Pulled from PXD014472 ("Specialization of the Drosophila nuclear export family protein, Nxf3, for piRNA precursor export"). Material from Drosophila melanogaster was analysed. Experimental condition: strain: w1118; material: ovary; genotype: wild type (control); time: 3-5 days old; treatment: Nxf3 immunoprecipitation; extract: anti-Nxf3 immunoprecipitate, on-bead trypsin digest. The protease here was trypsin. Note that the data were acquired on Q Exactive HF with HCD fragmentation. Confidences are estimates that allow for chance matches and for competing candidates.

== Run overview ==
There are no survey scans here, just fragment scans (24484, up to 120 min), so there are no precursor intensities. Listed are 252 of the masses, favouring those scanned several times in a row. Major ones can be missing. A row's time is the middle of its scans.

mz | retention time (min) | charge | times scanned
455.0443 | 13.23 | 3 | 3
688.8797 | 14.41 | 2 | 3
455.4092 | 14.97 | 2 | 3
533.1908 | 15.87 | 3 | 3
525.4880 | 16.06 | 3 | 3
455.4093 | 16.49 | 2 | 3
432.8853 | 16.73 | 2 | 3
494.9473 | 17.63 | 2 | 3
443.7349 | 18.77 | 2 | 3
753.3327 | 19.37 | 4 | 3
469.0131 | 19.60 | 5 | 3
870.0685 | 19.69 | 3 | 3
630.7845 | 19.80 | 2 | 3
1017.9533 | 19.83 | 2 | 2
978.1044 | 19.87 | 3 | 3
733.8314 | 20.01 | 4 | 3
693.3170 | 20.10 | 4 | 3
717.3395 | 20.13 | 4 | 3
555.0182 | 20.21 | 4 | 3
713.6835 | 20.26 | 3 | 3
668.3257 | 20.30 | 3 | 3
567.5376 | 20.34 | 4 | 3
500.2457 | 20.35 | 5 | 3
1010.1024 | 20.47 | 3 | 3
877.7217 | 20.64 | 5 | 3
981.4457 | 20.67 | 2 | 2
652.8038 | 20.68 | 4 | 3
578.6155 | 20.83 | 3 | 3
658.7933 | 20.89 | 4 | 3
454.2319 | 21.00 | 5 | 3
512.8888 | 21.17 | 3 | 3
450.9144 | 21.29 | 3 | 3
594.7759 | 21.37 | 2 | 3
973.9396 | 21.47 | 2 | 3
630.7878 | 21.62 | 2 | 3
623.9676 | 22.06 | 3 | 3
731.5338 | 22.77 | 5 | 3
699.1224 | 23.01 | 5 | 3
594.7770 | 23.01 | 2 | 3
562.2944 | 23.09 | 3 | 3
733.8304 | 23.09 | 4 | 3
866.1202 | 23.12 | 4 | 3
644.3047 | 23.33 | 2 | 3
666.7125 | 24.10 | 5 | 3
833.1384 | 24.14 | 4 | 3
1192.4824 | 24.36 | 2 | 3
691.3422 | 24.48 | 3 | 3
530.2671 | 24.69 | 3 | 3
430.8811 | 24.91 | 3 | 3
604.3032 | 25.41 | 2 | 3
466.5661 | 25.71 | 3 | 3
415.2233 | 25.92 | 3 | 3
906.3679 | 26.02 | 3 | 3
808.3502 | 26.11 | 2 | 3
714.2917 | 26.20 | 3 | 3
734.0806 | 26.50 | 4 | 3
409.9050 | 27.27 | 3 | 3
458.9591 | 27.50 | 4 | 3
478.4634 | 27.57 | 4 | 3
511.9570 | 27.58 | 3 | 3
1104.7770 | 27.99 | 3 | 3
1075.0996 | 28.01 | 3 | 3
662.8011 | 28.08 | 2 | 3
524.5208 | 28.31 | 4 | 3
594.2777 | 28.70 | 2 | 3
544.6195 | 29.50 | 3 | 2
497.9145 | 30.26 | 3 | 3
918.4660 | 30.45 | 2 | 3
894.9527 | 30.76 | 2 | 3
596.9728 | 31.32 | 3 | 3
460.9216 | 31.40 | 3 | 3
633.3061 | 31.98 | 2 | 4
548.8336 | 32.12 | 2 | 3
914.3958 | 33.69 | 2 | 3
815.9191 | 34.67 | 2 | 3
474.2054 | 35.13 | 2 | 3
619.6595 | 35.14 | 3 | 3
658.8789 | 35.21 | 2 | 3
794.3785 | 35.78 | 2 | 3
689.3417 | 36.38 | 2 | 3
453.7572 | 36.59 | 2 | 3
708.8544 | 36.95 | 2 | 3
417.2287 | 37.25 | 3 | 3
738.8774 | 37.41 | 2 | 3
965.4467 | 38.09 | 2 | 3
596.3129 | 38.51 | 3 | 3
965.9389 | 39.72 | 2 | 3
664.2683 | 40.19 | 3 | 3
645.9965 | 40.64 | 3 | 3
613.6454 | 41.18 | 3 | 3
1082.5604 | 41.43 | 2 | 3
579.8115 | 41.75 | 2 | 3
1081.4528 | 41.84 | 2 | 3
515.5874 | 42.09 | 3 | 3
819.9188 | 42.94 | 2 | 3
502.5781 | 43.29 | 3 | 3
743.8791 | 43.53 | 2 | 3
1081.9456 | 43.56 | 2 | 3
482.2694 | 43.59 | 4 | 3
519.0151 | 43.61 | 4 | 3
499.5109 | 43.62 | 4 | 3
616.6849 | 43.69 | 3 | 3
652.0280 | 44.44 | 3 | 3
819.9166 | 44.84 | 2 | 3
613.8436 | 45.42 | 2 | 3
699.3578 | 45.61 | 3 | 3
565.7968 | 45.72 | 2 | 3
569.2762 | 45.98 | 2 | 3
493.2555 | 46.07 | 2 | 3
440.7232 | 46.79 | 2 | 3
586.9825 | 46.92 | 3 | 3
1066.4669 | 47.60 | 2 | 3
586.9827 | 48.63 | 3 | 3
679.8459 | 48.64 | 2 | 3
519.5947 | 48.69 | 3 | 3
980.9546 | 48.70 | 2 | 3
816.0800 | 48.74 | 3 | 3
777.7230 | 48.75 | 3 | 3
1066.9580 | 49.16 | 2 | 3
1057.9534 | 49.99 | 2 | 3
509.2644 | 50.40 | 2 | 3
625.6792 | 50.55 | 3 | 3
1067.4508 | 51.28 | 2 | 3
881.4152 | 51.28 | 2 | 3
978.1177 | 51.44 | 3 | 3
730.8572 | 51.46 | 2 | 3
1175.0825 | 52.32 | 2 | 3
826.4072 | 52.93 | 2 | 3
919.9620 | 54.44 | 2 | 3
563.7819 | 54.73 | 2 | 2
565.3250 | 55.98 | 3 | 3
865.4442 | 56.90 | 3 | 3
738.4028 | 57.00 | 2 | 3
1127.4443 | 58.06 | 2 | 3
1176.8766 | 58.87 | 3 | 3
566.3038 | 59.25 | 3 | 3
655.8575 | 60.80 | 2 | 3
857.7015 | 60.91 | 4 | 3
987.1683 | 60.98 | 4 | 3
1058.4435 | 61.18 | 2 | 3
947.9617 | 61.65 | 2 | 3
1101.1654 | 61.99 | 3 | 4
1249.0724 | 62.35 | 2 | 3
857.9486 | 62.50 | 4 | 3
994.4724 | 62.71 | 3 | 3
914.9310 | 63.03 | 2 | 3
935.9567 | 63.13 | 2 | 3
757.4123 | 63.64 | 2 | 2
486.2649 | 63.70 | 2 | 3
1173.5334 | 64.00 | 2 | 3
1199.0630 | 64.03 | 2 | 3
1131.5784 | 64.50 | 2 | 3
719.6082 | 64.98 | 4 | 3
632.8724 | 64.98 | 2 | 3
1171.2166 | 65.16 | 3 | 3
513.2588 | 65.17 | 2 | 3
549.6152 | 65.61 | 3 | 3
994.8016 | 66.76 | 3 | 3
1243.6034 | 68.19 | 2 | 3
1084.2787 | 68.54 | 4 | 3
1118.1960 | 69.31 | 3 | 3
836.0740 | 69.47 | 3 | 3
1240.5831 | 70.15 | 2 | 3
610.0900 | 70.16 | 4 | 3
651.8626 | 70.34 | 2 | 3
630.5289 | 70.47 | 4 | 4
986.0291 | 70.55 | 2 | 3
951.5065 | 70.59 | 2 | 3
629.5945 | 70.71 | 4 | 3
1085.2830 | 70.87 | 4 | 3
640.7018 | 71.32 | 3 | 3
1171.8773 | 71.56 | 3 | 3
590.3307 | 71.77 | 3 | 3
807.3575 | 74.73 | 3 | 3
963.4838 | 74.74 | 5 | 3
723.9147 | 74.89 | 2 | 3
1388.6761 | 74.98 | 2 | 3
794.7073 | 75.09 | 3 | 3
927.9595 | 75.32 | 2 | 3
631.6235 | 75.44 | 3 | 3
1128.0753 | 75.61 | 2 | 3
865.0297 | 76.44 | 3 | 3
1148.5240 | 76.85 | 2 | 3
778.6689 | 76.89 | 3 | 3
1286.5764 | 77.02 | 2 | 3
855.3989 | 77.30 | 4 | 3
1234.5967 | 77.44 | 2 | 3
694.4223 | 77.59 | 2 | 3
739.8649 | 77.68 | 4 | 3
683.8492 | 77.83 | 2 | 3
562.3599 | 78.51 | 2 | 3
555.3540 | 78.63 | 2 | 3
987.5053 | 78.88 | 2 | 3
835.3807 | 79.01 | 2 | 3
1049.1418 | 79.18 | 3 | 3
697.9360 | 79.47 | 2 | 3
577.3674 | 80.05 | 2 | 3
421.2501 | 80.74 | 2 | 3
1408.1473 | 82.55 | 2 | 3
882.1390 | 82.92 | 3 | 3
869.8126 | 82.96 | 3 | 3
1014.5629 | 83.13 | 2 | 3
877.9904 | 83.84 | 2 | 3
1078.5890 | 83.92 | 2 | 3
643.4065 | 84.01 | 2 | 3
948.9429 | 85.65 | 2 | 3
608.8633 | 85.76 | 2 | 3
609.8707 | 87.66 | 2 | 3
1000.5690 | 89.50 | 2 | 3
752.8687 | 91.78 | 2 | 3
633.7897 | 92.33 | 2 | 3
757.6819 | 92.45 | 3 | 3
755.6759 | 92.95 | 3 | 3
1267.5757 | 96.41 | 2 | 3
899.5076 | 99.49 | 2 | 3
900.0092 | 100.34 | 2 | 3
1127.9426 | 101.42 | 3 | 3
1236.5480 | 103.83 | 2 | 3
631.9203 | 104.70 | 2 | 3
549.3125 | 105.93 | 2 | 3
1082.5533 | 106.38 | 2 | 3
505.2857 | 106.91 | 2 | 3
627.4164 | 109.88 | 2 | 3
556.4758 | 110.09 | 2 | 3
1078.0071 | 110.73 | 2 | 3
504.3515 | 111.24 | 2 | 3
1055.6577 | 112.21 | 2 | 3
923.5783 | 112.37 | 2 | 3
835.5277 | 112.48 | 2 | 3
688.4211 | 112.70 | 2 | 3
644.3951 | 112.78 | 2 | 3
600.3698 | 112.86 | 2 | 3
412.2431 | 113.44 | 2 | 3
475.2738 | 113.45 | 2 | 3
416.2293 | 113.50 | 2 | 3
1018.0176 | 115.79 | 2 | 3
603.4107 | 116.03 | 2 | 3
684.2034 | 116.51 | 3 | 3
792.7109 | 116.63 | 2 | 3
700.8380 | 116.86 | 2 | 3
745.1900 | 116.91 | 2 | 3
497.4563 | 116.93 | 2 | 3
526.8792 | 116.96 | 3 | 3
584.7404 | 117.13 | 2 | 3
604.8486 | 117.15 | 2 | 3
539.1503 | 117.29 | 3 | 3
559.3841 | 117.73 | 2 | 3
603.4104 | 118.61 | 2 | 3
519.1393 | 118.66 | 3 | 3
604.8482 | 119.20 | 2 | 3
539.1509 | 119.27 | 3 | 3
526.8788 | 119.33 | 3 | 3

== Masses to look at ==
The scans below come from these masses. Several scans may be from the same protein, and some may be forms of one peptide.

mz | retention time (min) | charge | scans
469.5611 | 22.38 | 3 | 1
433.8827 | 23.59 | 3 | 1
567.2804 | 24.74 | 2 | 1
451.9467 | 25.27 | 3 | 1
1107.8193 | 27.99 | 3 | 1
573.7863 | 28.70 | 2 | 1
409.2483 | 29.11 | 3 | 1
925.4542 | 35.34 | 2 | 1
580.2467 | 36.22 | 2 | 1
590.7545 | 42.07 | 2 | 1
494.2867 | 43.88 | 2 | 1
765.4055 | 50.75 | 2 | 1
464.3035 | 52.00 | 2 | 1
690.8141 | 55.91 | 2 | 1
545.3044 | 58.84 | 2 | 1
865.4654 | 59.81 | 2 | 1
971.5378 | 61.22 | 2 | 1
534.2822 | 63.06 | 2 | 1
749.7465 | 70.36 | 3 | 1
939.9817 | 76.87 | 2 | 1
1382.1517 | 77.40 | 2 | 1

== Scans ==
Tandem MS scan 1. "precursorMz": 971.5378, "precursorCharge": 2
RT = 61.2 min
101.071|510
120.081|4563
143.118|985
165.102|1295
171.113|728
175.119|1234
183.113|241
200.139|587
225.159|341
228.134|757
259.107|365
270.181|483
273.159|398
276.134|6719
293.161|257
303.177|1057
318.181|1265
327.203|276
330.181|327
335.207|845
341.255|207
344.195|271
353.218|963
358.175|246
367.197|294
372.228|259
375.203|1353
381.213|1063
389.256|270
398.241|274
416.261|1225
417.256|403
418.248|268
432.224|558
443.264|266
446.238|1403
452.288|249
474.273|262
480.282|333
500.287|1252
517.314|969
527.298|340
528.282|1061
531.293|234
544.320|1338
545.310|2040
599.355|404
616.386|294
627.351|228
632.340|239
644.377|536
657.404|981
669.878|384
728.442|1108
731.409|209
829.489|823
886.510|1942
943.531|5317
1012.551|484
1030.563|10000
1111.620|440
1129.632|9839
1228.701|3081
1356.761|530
Proposed sequence: none found

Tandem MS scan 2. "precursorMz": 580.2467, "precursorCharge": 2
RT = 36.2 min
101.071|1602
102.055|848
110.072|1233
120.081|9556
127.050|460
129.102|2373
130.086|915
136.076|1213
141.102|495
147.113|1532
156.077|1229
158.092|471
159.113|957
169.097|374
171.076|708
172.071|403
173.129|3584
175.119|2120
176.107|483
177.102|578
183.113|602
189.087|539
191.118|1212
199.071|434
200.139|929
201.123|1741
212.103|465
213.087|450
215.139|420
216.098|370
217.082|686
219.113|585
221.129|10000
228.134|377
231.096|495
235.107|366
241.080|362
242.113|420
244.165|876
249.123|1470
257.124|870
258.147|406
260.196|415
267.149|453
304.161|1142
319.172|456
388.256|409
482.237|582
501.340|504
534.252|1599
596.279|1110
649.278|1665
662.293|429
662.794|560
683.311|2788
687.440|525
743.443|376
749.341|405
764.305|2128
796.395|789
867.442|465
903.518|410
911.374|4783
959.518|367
Proposed sequence: TFFDDTEER, confident
From: LD14924p (Nxf3, Q8IQK4)
Identified fragments: y1+ (175.119), y2+ (304.161), y4+ (534.252), y5+ (649.278), y6+ (764.305), y7+ (911.374), b2+ (249.123), y1-NH3+ (158.092), a2+ (221.129), int DT-CO (189.087), int DT-H2O (199.071), int TE-H2O (213.087), int DT (217.082), int TE (231.096), E immonium (102.055), F immonium (120.081)

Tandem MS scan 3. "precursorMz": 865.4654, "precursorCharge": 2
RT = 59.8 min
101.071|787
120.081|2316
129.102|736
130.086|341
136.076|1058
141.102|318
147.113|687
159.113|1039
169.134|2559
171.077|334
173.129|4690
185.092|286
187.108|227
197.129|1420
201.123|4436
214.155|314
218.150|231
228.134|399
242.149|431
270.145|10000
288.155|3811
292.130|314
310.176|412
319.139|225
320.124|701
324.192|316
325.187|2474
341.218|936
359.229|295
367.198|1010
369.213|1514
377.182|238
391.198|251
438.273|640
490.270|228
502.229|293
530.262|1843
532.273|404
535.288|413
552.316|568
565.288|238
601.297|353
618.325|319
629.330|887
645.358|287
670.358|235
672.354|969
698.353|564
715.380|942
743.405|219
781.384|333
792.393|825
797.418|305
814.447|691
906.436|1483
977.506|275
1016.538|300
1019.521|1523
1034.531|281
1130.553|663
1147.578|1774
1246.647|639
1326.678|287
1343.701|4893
Proposed sequence: SLSVPVQLNYVYGYK, confident
From: LD14924p (Nxf3, Q8IQK4)
Identified fragments: y1+ (147.113), y2+ (310.176), y3+ (367.198), y4+ (530.262), y5+ (629.330), y6+ (792.393), y7+ (906.436), y8+ (1019.521), y9+ (1147.578), y10+ (1246.647), y11+ (1343.701), y11++ (672.354), b2+ (201.123), b3+ (288.155), y1-H2O+ (129.102), y1-NH3+ (130.086), y9-NH3+ (1130.553), y11-NH3+ (1326.678), b3-H2O+ (270.145), b4-H2O+ (369.213), a2+ (173.129), int SV-CO (159.113), int VP-CO (169.134), int SV (187.108), int VP (197.129), int QL-CO (214.155), int VQ (228.134), int QL (242.149), int PVQ (325.187), int VQL (341.218), int NYV (377.182), int LNY (391.198), int PVQL (438.273), int LNYV (490.270), int PVQLN (552.316), int PVQLNY (715.380), Q immonium (101.071), Y immonium (136.076)

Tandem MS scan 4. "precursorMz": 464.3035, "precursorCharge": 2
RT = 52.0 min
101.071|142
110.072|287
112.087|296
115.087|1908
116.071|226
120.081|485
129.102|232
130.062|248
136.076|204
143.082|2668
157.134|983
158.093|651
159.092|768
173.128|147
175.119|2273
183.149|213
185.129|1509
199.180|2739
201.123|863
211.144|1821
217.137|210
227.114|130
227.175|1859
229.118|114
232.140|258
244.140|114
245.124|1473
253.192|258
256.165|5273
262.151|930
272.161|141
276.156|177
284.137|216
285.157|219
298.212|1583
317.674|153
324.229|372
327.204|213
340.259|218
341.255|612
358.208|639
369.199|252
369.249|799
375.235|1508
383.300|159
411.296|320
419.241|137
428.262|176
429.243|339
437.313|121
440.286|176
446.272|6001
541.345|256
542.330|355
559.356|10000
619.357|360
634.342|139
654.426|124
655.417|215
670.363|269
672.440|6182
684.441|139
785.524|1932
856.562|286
Proposed sequence: AALLLALSR, confident
From: LD14924p (Nxf3, Q8IQK4)
Identified fragments: y1+ (175.119), y2+ (262.151), y3+ (375.235), y4+ (446.272), y5+ (559.356), y6+ (672.440), y7+ (785.524), y8+ (856.562), b2+ (143.082), b3+ (256.165), b4+ (369.249), y1-NH3+ (158.093), y2-H2O+ (244.140), y2-NH3+ (245.124), y3-NH3+ (358.208), y4-H2O+ (428.262), y4-NH3+ (429.243), y5-H2O+ (541.345), y5-NH3+ (542.330), y6-H2O+ (654.426), y6-NH3+ (655.417), a2+ (115.087), a4+ (341.255), int AL-CO (157.134), int LS-CO (173.128), int AL (185.129), int LL-CO (199.180), int LS (201.123), int LL (227.175), int ALS (272.161), int ALL (298.212), int LLL (340.259), int ALLL (411.296), R-NH3 immonium (112.087)

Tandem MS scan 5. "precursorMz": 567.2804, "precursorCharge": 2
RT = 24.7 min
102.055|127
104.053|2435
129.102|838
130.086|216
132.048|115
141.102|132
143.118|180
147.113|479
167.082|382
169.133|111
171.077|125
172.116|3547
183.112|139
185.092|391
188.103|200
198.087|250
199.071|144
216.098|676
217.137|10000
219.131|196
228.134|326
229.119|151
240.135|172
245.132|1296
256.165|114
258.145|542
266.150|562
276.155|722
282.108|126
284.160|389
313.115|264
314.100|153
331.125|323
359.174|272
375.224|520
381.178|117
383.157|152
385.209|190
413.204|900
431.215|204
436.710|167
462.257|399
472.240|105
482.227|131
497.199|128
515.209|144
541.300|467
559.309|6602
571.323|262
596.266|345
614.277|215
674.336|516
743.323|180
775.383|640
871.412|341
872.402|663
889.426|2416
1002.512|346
Proposed sequence: MINTDPSVEK, confident
From: LD14924p (Nxf3, Q8IQK4)
Identified fragments: y1+ (147.113), y2+ (276.155), y3+ (375.224), y4+ (462.257), y5+ (559.309), y6+ (674.336), y7+ (775.383), y8+ (889.426), y9+ (1002.512), b2+ (245.132), b3+ (359.174), y1-H2O+ (129.102), y1-NH3+ (130.086), y2-H2O+ (258.145), y5-H2O+ (541.300), y8-H2O+ (871.412), y8-NH3+ (872.402), a2+ (217.137), int PS-H2O (167.082), int PS (185.092), int NT-CO (188.103), int NT-H2O (198.087), int NT (216.098), int IN (228.134), int VE (229.119), int PSV-H2O (266.150), int PSV (284.160), int NTD-H2O (313.115), int NTD (331.125), int PSVE (413.204), E immonium (102.055), M immonium (104.053)

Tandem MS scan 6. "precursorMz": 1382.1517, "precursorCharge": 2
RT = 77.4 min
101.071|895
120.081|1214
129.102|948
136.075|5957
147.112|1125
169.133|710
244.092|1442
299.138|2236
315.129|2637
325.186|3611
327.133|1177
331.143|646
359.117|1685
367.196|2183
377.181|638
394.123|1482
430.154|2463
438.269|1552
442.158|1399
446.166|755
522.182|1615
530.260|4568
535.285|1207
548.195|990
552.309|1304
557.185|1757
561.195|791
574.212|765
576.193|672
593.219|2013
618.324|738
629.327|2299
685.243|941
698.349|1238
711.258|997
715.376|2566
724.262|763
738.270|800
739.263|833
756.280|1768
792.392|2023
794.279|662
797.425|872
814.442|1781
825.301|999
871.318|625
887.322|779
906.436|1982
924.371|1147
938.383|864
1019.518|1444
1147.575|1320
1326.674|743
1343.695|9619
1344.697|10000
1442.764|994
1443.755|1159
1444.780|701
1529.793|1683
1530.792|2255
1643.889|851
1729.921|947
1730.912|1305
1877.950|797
Against scan 3, this peptide measures about 1033.37 Da heavier. Shared peaks include that scan's y3+, y4+, y5+, y6+, y7+, y8+, y9+ and y11+.
Proposed sequence: YYDDQAMFSLSVPVQLNYVYGYK, confident
From: LD14924p (Nxf3, Q8IQK4)
Identified fragments: y1+ (147.112), y3+ (367.196), y4+ (530.260), y5+ (629.327), y6+ (792.392), y7+ (906.436), y8+ (1019.518), y9+ (1147.575), y11+ (1343.695), y12+ (1442.764), y13+ (1529.793), y15+ (1729.921), b2+ (327.133), b3+ (442.158), b4+ (557.185), b5+ (685.243), b6+ (756.280), b7+ (887.322), y1-H2O+ (129.102), y11-NH3+ (1326.674), b6-H2O+ (738.270), a2+ (299.138), int DQ (244.092), int DQA (315.129), int PVQ (325.186), int QAM (331.143), int DDQ (359.117), int NYV (377.181), int YDD (394.123), int DDQA (430.154), int PVQL (438.269), int DQAM (446.166), int YDDQ (522.182), int PVQLN (552.309), int PVQLNY (715.376), Q immonium (101.071), F immonium (120.081), Y immonium (136.075), y11+ iso1 (1344.697), y12+ iso1 (1443.755), y13+ iso1 (1530.792), y15+ iso1 (1730.912)

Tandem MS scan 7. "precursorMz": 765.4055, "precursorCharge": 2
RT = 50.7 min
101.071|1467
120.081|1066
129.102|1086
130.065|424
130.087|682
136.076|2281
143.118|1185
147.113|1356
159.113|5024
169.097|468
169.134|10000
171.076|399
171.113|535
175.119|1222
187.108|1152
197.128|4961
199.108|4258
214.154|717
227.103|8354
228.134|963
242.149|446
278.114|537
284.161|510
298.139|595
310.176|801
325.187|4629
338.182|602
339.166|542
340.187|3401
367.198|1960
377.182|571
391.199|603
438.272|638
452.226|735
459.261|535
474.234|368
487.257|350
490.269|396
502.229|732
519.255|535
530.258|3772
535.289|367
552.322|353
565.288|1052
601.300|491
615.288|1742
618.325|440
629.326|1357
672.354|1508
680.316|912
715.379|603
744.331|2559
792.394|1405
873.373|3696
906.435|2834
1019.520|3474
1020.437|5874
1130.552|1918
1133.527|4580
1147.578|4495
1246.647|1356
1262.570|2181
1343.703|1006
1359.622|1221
Relative to scan 3, the neutral mass is about 200.12 Da lighter. Recurring here: that scan's y5+, y6+, y7+, y8+, y9+, y10+, y11+ and y11++.
Proposed sequence: SVPVQLNYVYGYK, confident
From: LD14924p (Nxf3, Q8IQK4)
Identified fragments: y1+ (147.113), y2+ (310.176), y3+ (367.198), y4+ (530.258), y5+ (629.326), y6+ (792.394), y7+ (906.435), y8+ (1019.520), y9+ (1147.578), y10+ (1246.647), y11+ (1343.703), y11++ (672.354), b2+ (187.108), b3+ (284.161), y1-H2O+ (129.102), y1-NH3+ (130.087), y9-NH3+ (1130.552), b2-H2O+ (169.097), a2+ (159.113), int PVQ (325.187), int NYV (377.182), int LNY (391.199), int PVQL (438.272), int LNYV (490.269), int QLNY (519.255), int PVQLNY (715.379), Q immonium (101.071), Y immonium (136.076)

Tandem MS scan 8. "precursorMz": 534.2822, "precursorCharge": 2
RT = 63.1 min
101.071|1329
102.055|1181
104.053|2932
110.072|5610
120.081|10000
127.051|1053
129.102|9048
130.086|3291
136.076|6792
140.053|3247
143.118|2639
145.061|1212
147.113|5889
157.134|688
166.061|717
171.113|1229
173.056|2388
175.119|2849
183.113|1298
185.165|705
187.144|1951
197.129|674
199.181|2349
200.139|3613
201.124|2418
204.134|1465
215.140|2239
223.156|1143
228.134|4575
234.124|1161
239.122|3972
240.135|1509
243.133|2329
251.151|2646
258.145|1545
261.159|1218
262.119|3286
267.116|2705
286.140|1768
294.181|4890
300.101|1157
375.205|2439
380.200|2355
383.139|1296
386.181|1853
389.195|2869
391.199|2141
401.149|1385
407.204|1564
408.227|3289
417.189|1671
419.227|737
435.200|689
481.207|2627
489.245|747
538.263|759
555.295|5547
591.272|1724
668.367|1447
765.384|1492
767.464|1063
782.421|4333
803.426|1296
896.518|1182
Proposed sequence: DGINIFNFK, confident
From: Uncharacterized protein, isoform C (BEST:GM10035, Q7PLP5)
Identified fragments: y1+ (147.113), y2+ (294.181), y3+ (408.227), y4+ (555.295), y6+ (782.421), b2+ (173.056), b3+ (286.140), y1-H2O+ (129.102), y1-NH3+ (130.086), y3-NH3+ (391.199), y4-NH3+ (538.263), a2+ (145.061), a3+ (258.145), int NIF (375.205), int NIFN (489.245), F immonium (120.081)

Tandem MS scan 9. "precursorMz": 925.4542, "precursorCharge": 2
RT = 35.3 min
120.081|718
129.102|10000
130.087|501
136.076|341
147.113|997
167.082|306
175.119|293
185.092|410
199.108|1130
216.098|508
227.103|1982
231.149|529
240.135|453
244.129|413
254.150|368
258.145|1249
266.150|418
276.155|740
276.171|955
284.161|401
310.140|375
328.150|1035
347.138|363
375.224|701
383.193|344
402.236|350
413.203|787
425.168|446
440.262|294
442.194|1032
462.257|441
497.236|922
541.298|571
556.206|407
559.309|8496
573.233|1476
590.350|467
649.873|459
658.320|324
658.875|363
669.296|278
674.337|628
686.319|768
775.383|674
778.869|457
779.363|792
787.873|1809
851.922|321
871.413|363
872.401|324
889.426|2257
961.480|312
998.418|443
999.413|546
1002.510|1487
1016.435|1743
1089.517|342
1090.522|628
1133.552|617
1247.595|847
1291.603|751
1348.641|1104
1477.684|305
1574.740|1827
Relative to scan 5, this peptide measures about 716.35 Da heavier. The peaks in common include scan 5's y2+, y3+, y4+, y5+, y6+, y7+, y8+ and y9+. Shifted by that mass: that scan's b2+ to 961.480 (b8+ here).
Proposed sequence: FKPETNMINTDPSVEK, confident
From: LD14924p (Nxf3, Q8IQK4)
Identified fragments: y1+ (147.113), y2+ (276.155), y3+ (375.224), y4+ (462.257), y5+ (559.309), y6+ (674.337), y7+ (775.383), y8+ (889.426), y9+ (1002.510), y10+ (1133.552), y11+ (1247.595), y12+ (1348.641), y13+ (1477.684), y15++ (851.922), b2+ (276.171), b8+ (961.480), b11+ (1291.603), b14+ (1574.740), b14++ (787.873), y1-H2O+ (129.102), y1-NH3+ (130.087), y2-H2O+ (258.145), y5-H2O+ (541.298), y8-H2O+ (871.413), y8-NH3+ (872.401), b12-NH3++ (686.319), b14-H2O++ (778.869), b14-NH3++ (779.363), int PS-H2O (167.082), int PS (185.092), int PE-CO (199.108), int TN (216.098), int PE (227.103), int PSV-H2O (266.150), int PSV (284.161), int PET-H2O (310.140), int PET (328.150), int TNM (347.138), int PSVE (413.203), int PETN (442.194), int PETNM (573.233), F immonium (120.081)

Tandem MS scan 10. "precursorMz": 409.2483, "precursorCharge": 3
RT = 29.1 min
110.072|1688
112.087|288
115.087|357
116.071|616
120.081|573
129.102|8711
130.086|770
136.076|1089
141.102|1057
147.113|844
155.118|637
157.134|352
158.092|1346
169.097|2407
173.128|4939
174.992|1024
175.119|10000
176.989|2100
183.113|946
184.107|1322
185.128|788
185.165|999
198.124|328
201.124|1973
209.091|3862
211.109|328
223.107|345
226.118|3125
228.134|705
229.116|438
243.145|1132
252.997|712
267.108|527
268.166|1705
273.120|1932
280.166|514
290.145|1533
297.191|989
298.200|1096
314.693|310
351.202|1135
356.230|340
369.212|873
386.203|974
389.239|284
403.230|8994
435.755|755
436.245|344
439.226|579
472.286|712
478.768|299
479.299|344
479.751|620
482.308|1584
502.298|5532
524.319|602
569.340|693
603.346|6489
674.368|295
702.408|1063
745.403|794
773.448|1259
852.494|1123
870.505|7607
Proposed sequence: INKPAVTVLDR, confident
From: LD14924p (Nxf3, Q8IQK4)
Identified fragments: y1+ (175.119), y2+ (290.145), y3+ (403.230), y4+ (502.298), y5+ (603.346), y6+ (702.408), y7+ (773.448), y8+ (870.505), y8++ (435.755), b2+ (228.134), b3+ (356.230), b5+ (524.319), y1-NH3+ (158.092), y2-NH3+ (273.120), y3-NH3+ (386.203), y8-H2O+ (852.494), b2-NH3+ (211.109), int PA-CO (141.102), int PA (169.097), int VT-CO (173.128), int VT-H2O (183.113), int VT (201.124), int LD (229.116), int NK (243.145), int PAV (268.166), int KPA (297.191), int PAVT (369.212), R-NH3 immonium (112.087)

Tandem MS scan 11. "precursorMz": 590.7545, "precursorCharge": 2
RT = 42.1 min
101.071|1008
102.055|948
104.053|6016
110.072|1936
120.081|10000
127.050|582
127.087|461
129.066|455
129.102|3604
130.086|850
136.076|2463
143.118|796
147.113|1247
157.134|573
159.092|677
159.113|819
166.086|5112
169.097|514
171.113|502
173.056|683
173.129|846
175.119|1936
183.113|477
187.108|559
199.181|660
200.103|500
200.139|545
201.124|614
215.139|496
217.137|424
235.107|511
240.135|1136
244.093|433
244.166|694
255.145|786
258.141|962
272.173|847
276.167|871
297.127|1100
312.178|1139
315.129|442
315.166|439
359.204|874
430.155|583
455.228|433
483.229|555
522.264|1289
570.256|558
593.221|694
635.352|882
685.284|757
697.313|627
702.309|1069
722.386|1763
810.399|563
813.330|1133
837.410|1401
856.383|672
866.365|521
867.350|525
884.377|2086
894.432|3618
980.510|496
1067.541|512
Proposed sequence: KYYDDQAMF, confident
From: LD14924p (Nxf3, Q8IQK4)
Identified fragments: y1+ (166.086), y2+ (297.127), b3+ (455.228), b4+ (570.256), b5+ (685.284), b7+ (884.377), b7-H2O+ (866.365), b7-NH3+ (867.350), a7+ (856.383), int DQA (315.129), int DDQA (430.155), Q immonium (101.071), M immonium (104.053), F immonium (120.081), Y immonium (136.076)

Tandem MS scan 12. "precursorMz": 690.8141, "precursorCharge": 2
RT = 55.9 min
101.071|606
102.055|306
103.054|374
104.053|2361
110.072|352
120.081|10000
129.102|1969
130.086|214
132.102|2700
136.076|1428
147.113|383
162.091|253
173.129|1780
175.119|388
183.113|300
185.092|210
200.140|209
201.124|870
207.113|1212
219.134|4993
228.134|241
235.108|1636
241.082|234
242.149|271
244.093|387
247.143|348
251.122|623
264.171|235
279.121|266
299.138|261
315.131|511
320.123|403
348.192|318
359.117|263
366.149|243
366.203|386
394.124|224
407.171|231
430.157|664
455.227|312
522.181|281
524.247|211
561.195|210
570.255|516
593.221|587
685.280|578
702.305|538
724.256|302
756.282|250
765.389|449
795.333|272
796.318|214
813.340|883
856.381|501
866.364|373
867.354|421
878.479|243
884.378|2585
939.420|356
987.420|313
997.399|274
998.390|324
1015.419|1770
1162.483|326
Relative to scan 11, the neutral mass is about 200.12 Da heavier. The peaks in common include that scan's b3+, b4+, b5+ and b7+. Shifted by that mass: that scan's y1+ to 366.203 (y3+ here).
Proposed sequence: KYYDDQAMFSL, confident
From: LD14924p (Nxf3, Q8IQK4)
Identified fragments: y1+ (132.102), y2+ (219.134), y3+ (366.203), b3+ (455.227), b4+ (570.255), b5+ (685.280), b6+ (813.340), b6++ (407.171), b7+ (884.378), b8+ (1015.419), b9+ (1162.483), y2-H2O+ (201.124), y3-H2O+ (348.192), b6-H2O+ (795.333), b6-NH3+ (796.318), b7-H2O+ (866.364), b7-NH3+ (867.354), b8-H2O+ (997.399), b8-NH3+ (998.390), a2+ (264.171), a7+ (856.381), a8+ (987.420), int FS-CO (207.113), int FS (235.108), int DQ (244.093), int DQA (315.131), int DDQ (359.117), int MFS (366.149), int YDD (394.124), int DDQA (430.157), int YDDQ (522.181), Q immonium (101.071), M immonium (104.053), F immonium (120.081), Y immonium (136.076)

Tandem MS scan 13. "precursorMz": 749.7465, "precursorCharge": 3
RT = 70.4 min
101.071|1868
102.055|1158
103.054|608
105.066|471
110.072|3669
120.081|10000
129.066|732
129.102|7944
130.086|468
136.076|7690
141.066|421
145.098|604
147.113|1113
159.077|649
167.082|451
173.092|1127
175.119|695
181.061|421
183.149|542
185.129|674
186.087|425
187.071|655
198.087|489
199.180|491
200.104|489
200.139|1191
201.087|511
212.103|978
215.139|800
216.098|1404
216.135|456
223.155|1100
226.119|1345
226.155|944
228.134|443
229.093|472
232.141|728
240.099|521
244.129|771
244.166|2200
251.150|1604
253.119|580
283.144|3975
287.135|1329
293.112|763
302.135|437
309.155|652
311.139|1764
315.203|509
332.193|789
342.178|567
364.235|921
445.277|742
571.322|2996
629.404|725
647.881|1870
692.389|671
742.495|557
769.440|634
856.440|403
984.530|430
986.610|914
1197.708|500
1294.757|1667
Proposed sequence: YFSQALDKPPNPFLAILGGAK, confident
From: Phosphoglycerate kinase (Pgk, Q01604)
Identified fragments: y1+ (147.113), y4+ (332.193), y5+ (445.277), y7+ (629.404), y7++ (315.203), y10+ (986.610), y12+ (1197.708), y13+ (1294.757), y13++ (647.881), y15++ (769.440), b2+ (311.139), y1-H2O+ (129.102), y1-NH3+ (130.086), y2-H2O+ (200.139), a2+ (283.144), int GA (129.066), int AL (185.129), int GGA (186.087), int SQ-H2O (198.087), int QA (200.104), int PN (212.103), int SQ (216.098), int DK-CO (216.135), int KP (226.155), int LGG (228.134), int DK (244.129), int SQA (287.135), int PPN (309.155), Q immonium (101.071), F immonium (120.081), Y immonium (136.076)

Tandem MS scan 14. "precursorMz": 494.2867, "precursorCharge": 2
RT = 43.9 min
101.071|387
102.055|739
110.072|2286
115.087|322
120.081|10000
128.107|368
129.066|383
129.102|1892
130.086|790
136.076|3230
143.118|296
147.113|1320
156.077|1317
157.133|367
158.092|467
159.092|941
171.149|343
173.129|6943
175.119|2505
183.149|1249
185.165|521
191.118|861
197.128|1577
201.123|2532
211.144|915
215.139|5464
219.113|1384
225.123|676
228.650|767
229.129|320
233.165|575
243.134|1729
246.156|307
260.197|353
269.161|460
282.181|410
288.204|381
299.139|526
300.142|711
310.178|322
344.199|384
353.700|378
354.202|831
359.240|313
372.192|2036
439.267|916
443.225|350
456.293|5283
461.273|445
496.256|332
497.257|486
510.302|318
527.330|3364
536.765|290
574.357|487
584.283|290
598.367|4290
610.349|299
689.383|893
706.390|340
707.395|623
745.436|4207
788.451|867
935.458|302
Proposed sequence: ELFAAPIAR, confident
From: Phosphoglycerate kinase (Pgk, Q01604)
Identified fragments: y1+ (175.119), y2+ (246.156), y3+ (359.240), y4+ (456.293), y4++ (228.650), y5+ (527.330), y6+ (598.367), y7+ (745.436), b2+ (243.134), y1-NH3+ (158.092), y2-NH3+ (229.129), y4-NH3+ (439.267), y5-NH3+ (510.302), b2-H2O+ (225.123), b3-H2O+ (372.192), b4-H2O+ (443.225), a1+ (102.055), a2+ (215.139), int PI-CO (183.149), int FA-CO (191.118), int PI (211.144), int FA (219.113), int API (282.181), F immonium (120.081)

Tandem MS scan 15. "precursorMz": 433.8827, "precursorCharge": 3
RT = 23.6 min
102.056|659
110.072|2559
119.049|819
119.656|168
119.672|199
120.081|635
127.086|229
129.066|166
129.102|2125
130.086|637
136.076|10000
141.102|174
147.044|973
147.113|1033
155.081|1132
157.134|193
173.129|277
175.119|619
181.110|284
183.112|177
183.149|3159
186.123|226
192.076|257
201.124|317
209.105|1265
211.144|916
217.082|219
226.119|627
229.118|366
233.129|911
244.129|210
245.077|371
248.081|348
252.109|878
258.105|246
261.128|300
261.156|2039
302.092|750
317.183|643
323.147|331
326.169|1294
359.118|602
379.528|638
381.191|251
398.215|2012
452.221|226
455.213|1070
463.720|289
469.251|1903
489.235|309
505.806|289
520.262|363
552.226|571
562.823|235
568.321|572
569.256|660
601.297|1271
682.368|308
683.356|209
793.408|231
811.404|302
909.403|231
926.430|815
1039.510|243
Proposed sequence: YPLDENVAHNK, confident
From: (S)-3-amino-2-methylpropionate transaminase (Gabat, Q8MYV0)
Identified fragments: y1+ (147.113), y2+ (261.156), y3+ (398.215), y4+ (469.251), y5+ (568.321), y6+ (682.368), y7+ (811.404), y8+ (926.430), y8++ (463.720), y9+ (1039.510), y9++ (520.262), y10+++ (379.528), b4+ (489.235), y1-H2O+ (129.102), y1-NH3+ (130.086), y2-NH3+ (244.129), y3-NH3+ (381.191), y4-NH3+ (452.221), y8-NH3+ (909.403), a2+ (233.129), int AH-CO (181.110), int PL-CO (183.149), int LD-CO (201.124), int AH (209.105), int PL (211.144), int DE-CO (217.082), int LD (229.118), int DE (245.077), int HN (252.109), int AHN (323.147), int PLD (326.169), int DEN (359.118), int PLDE (455.213), int PLDEN (569.256), E immonium (102.056), H immonium (110.072), Y immonium (136.076)

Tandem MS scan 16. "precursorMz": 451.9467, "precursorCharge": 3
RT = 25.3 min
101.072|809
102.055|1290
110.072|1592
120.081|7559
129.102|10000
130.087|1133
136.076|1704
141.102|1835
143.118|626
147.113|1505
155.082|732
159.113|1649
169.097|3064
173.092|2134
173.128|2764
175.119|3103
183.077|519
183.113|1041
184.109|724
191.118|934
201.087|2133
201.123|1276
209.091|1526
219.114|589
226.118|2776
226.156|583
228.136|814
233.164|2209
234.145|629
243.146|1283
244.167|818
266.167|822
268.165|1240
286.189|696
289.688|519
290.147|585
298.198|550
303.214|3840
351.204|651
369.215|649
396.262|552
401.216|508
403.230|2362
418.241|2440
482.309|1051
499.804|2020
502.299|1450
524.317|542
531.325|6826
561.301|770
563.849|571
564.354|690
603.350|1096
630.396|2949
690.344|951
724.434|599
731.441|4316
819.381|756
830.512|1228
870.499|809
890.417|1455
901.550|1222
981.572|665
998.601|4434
Against scan 10, this peptide measures about 128.10 Da heavier. Shared peaks include scan 10's b2+ and b5+. Moved by the same mass: scan 10's y1+ to 303.214 (y2+ here), y2+ to 418.241 (y3+ here), y3+ to 531.325 (y4+ here), y4+ to 630.396 (y5+ here), y5+ to 731.441 (y6+ here).
Proposed sequence: INKPAVTVLDRK, confident
From: LD14924p (Nxf3, Q8IQK4)
Identified fragments: y1+ (147.113), y2+ (303.214), y3+ (418.241), y4+ (531.325), y4++ (266.167), y5+ (630.396), y6+ (731.441), y7+ (830.512), y8+ (901.550), y9+ (998.601), y9++ (499.804), y10++ (563.849), b2+ (228.136), b5+ (524.317), b7+ (724.434), y1-H2O+ (129.102), y1-NH3+ (130.087), y2-NH3+ (286.189), y3-NH3+ (401.216), y9-NH3+ (981.572), int PAV (268.165), int PAVT (369.215), int KPAV (396.262), y10++ iso1 (564.354)
Looks chimeric with: LFAEAEEEEKR, charge 3, m/z 450.89; its peaks: y1+ (175.119), y4+ (561.301), y5+ (690.344), y6+ (819.381), y7+ (890.417)

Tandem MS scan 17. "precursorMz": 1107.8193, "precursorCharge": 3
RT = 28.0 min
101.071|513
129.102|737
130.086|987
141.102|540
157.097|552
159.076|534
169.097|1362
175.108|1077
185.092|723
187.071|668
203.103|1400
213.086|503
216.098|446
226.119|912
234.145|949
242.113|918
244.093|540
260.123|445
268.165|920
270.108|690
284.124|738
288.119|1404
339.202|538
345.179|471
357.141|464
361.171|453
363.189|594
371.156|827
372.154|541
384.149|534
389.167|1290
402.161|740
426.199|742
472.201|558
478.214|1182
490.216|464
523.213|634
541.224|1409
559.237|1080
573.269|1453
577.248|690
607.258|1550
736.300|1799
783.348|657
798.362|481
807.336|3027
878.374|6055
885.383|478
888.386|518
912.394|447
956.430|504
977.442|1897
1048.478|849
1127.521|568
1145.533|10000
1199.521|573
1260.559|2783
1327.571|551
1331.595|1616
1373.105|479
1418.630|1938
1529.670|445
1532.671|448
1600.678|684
Proposed sequence: TTGETSPQAEKEDSANEQSADPAVAAEEDESK, confident
From: FI06040p (CG11844-RB, B5RIY3)
Identified fragments: y2+ (234.145), y3+ (363.189), y4+ (478.214), y5+ (607.258), y6+ (736.300), y7+ (807.336), y8+ (878.374), y9+ (977.442), y10+ (1048.478), y11+ (1145.533), y11++ (573.269), y12+ (1260.559), y13+ (1331.595), y14+ (1418.630), y26++ (1373.105), b2+ (203.103), b3+ (260.123), b4+ (389.167), b5+ (490.216), b6+ (577.248), b15+ (1532.671), b17++ (888.386), y1-H2O+ (129.102), y1-NH3+ (130.086), y3-H2O+ (345.179), y11-H2O+ (1127.521), y15-NH3+ (1529.670), b2-H2O+ (185.092), b3-H2O+ (242.113), b4-H2O+ (371.156), b5-H2O+ (472.201), b6-H2O+ (559.237), a2+ (175.108), a4+ (361.171), int PA-CO (141.102), int TG (159.076), int PA (169.097), int GE (187.071), int DP (213.086), int QS (216.098), int PQ (226.119), int NE (244.093), int PAV (268.165), int TGE-H2O (270.108), int ADP (284.124), int TGE (288.119), int PAVA (339.202), int NEQ (372.154), int SANE (402.161), int PQAE (426.199), Q immonium (101.071)

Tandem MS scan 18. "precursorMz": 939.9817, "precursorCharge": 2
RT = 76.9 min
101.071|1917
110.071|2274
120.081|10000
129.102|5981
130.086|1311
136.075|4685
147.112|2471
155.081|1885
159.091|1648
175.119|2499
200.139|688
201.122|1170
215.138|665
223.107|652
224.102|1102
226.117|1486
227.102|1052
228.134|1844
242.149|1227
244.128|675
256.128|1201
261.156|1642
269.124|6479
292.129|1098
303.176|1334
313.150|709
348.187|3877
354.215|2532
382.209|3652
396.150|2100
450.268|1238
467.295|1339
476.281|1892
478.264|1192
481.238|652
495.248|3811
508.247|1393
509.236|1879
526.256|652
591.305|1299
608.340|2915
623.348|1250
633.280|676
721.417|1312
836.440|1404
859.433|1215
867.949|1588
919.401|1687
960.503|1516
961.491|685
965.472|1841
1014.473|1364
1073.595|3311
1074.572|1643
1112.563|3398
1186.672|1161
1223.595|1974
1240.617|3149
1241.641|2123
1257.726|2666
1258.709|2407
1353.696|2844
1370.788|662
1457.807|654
Proposed sequence: GSPGNLLQFEDILFSNK, confident
From: DNA mismatch repair protein spellchecker 1 (spel1, P43248)
Identified fragments: y1+ (147.112), y2+ (261.156), y3+ (348.187), y4+ (495.248), y5+ (608.340), y6+ (721.417), y7+ (836.440), y8+ (965.472), y9+ (1112.563), y10+ (1240.617), y11+ (1353.696), y15++ (867.949), b6+ (526.256), y1-H2O+ (129.102), y1-NH3+ (130.086), y2-NH3+ (244.128), y5-NH3+ (591.305), y10-NH3+ (1223.595), y15-NH3++ (859.433), b3-H2O+ (224.102), b5-NH3+ (396.150), b6-H2O+ (508.247), b6-NH3+ (509.236), int PG (155.081), int NL-CO (200.139), int NL (228.134), int LQ (242.149), int PGN (269.124), int PGNL (382.209), int PGNLLQ (623.348), Q immonium (101.071), F immonium (120.081)

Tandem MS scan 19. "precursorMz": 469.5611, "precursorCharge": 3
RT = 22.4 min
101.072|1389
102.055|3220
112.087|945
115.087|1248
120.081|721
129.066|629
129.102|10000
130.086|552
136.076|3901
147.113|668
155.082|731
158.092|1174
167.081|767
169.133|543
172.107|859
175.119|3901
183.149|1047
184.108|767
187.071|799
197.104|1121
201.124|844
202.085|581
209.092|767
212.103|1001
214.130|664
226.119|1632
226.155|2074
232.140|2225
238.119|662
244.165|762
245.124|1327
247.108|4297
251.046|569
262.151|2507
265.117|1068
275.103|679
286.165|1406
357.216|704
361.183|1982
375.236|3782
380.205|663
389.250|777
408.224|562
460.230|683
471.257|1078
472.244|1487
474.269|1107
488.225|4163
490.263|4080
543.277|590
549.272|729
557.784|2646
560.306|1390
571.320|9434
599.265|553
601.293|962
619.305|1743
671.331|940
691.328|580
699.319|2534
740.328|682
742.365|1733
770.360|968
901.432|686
Proposed sequence: EYGRPNAEDISR, confident
From: Uncoordinated 115a, isoform B (Unc-115a, E1JIH3)
Identified fragments: y1+ (175.119), y2+ (262.151), y3+ (375.236), y4+ (490.263), y5+ (619.305), y8+ (901.432), y10++ (557.784), y1-NH3+ (158.092), y2-NH3+ (245.124), y5-H2O+ (601.293), y10-NH3++ (549.272), b2-H2O+ (275.103), b4-H2O+ (488.225), b6-H2O+ (699.319), b7-H2O+ (770.360), a1+ (102.055), a2+ (265.117), R-NH3 immonium (112.087), Y immonium (136.076)

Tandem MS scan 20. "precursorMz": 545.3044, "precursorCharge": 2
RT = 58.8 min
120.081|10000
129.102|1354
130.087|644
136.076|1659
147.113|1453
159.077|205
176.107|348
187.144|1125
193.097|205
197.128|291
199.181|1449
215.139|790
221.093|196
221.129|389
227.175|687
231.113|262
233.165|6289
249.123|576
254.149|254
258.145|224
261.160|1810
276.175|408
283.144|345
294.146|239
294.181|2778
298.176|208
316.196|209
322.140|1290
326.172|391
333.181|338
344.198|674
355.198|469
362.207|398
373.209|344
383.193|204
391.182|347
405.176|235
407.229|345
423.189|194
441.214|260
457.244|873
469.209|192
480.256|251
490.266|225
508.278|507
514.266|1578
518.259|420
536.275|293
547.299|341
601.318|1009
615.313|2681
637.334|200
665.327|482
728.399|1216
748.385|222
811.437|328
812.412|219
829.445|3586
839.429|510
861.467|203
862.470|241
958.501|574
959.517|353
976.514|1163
Proposed sequence: IFTLTGYFK, confident
From: LD14924p (Nxf3, Q8IQK4)
Identified fragments: y1+ (147.113), y2+ (294.181), y3+ (457.244), y4+ (514.266), y5+ (615.313), y6+ (728.399), y7+ (829.445), y8+ (976.514), b2+ (261.160), b3+ (362.207), y1-H2O+ (129.102), y1-NH3+ (130.087), y4-NH3++ (249.123), y7-H2O+ (811.437), y7-NH3+ (812.412), y8-H2O+ (958.501), b3-H2O+ (344.198), a2+ (233.165), int TG (159.077), int TL-CO (187.144), int GY-CO (193.097), int TL-H2O (197.128), int TL (215.139), int GY (221.093), int TGY (322.140), int TLTG (373.209), int TGYF (469.209), F immonium (120.081), Y immonium (136.076)

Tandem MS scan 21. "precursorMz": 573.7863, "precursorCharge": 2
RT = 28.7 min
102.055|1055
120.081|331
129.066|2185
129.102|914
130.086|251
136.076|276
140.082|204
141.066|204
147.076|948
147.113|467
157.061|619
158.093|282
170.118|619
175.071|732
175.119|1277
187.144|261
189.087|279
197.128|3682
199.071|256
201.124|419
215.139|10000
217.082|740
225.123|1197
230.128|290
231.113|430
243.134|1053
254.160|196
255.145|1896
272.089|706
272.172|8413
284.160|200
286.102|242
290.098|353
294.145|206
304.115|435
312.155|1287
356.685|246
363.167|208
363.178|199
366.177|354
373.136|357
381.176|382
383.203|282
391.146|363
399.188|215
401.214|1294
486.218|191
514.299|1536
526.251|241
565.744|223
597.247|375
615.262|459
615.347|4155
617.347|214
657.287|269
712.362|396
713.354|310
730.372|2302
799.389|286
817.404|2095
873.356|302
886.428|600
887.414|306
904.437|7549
Proposed sequence: EISSDTLEPR, confident
From: LD14924p (Nxf3, Q8IQK4)
Identified fragments: y1+ (175.119), y2+ (272.172), y3+ (401.214), y4+ (514.299), y5+ (615.347), y6+ (730.372), y7+ (817.404), y8+ (904.437), b2+ (243.134), y1-NH3+ (158.093), y2-H2O+ (254.160), y2-NH3+ (255.145), y3-H2O+ (383.203), y6-H2O+ (712.362), y6-H2O++ (356.685), y7-H2O+ (799.389), y8-H2O+ (886.428), y8-NH3+ (887.414), b2-H2O+ (225.123), b3-H2O+ (312.155), b4-H2O+ (399.188), b6-H2O+ (615.262), a1+ (102.055), a2+ (215.139), int SS-CO (147.076), int SS-H2O (157.061), int SS (175.071), int DT-CO (189.087), int DT-H2O (199.071), int IS (201.124), int DT (217.082), int SSD-H2O (272.089), int SDT-H2O (286.102), int SSD (290.098), int SDT (304.115), int SSDT (391.146)

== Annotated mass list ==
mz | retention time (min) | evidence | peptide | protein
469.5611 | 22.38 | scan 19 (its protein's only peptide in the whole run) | EYGRPNAEDISR | Unc-115a (rests on one peptide)
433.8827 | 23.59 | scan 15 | YPLDENVAHNK | Gabat
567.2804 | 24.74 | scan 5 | MINTDPSVEK | Nxf3
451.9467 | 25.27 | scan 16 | INKPAVTVLDRK | Nxf3
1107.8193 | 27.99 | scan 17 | TTGETSPQAEKEDSANEQSADPAVAAEEDESK | FI06040p (B5RIY3)
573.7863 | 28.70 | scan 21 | EISSDTLEPR | Nxf3
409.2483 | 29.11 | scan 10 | INKPAVTVLDR | Nxf3
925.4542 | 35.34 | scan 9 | FKPETNMINTDPSVEK | Nxf3
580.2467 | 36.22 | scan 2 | TFFDDTEER | Nxf3
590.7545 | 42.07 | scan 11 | KYYDDQAMF | Nxf3
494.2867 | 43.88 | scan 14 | ELFAAPIAR | Pgk
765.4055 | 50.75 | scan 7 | SVPVQLNYVYGYK | Nxf3
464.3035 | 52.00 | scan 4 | AALLLALSR | Nxf3
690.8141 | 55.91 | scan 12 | KYYDDQAMFSL | Nxf3
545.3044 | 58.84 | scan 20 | IFTLTGYFK | Nxf3
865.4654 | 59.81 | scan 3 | SLSVPVQLNYVYGYK | Nxf3
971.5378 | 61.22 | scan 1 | unknown | -
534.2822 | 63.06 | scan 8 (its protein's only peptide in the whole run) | DGINIFNFK | Uncharacterized protein, isoform C (Q7PLP5) (rests on one peptide)
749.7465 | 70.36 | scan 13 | YFSQALDKPPNPFLAILGGAK | Pgk
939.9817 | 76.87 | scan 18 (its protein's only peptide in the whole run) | GSPGNLLQFEDILFSNK | spel1 (rests on one peptide)
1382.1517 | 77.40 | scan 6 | YYDDQAMFSLSVPVQLNYVYGYK | Nxf3

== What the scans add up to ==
- Scans 2, 3, 4, 5, 6, 7, 9, 10, 11, 12, 16, 20 and 21: 13 peptides of LD14924p (Nxf3, Q8IQK4). These scans cover residues 352-360, 365-388, 412-420, 444-462 and 500-527 of its 615 residues.
- Scans 13 and 14: 2 peptides of Phosphoglycerate kinase (Pgk, Q01604). These scans cover residues 194-214 and 320-328 of its 415 residues.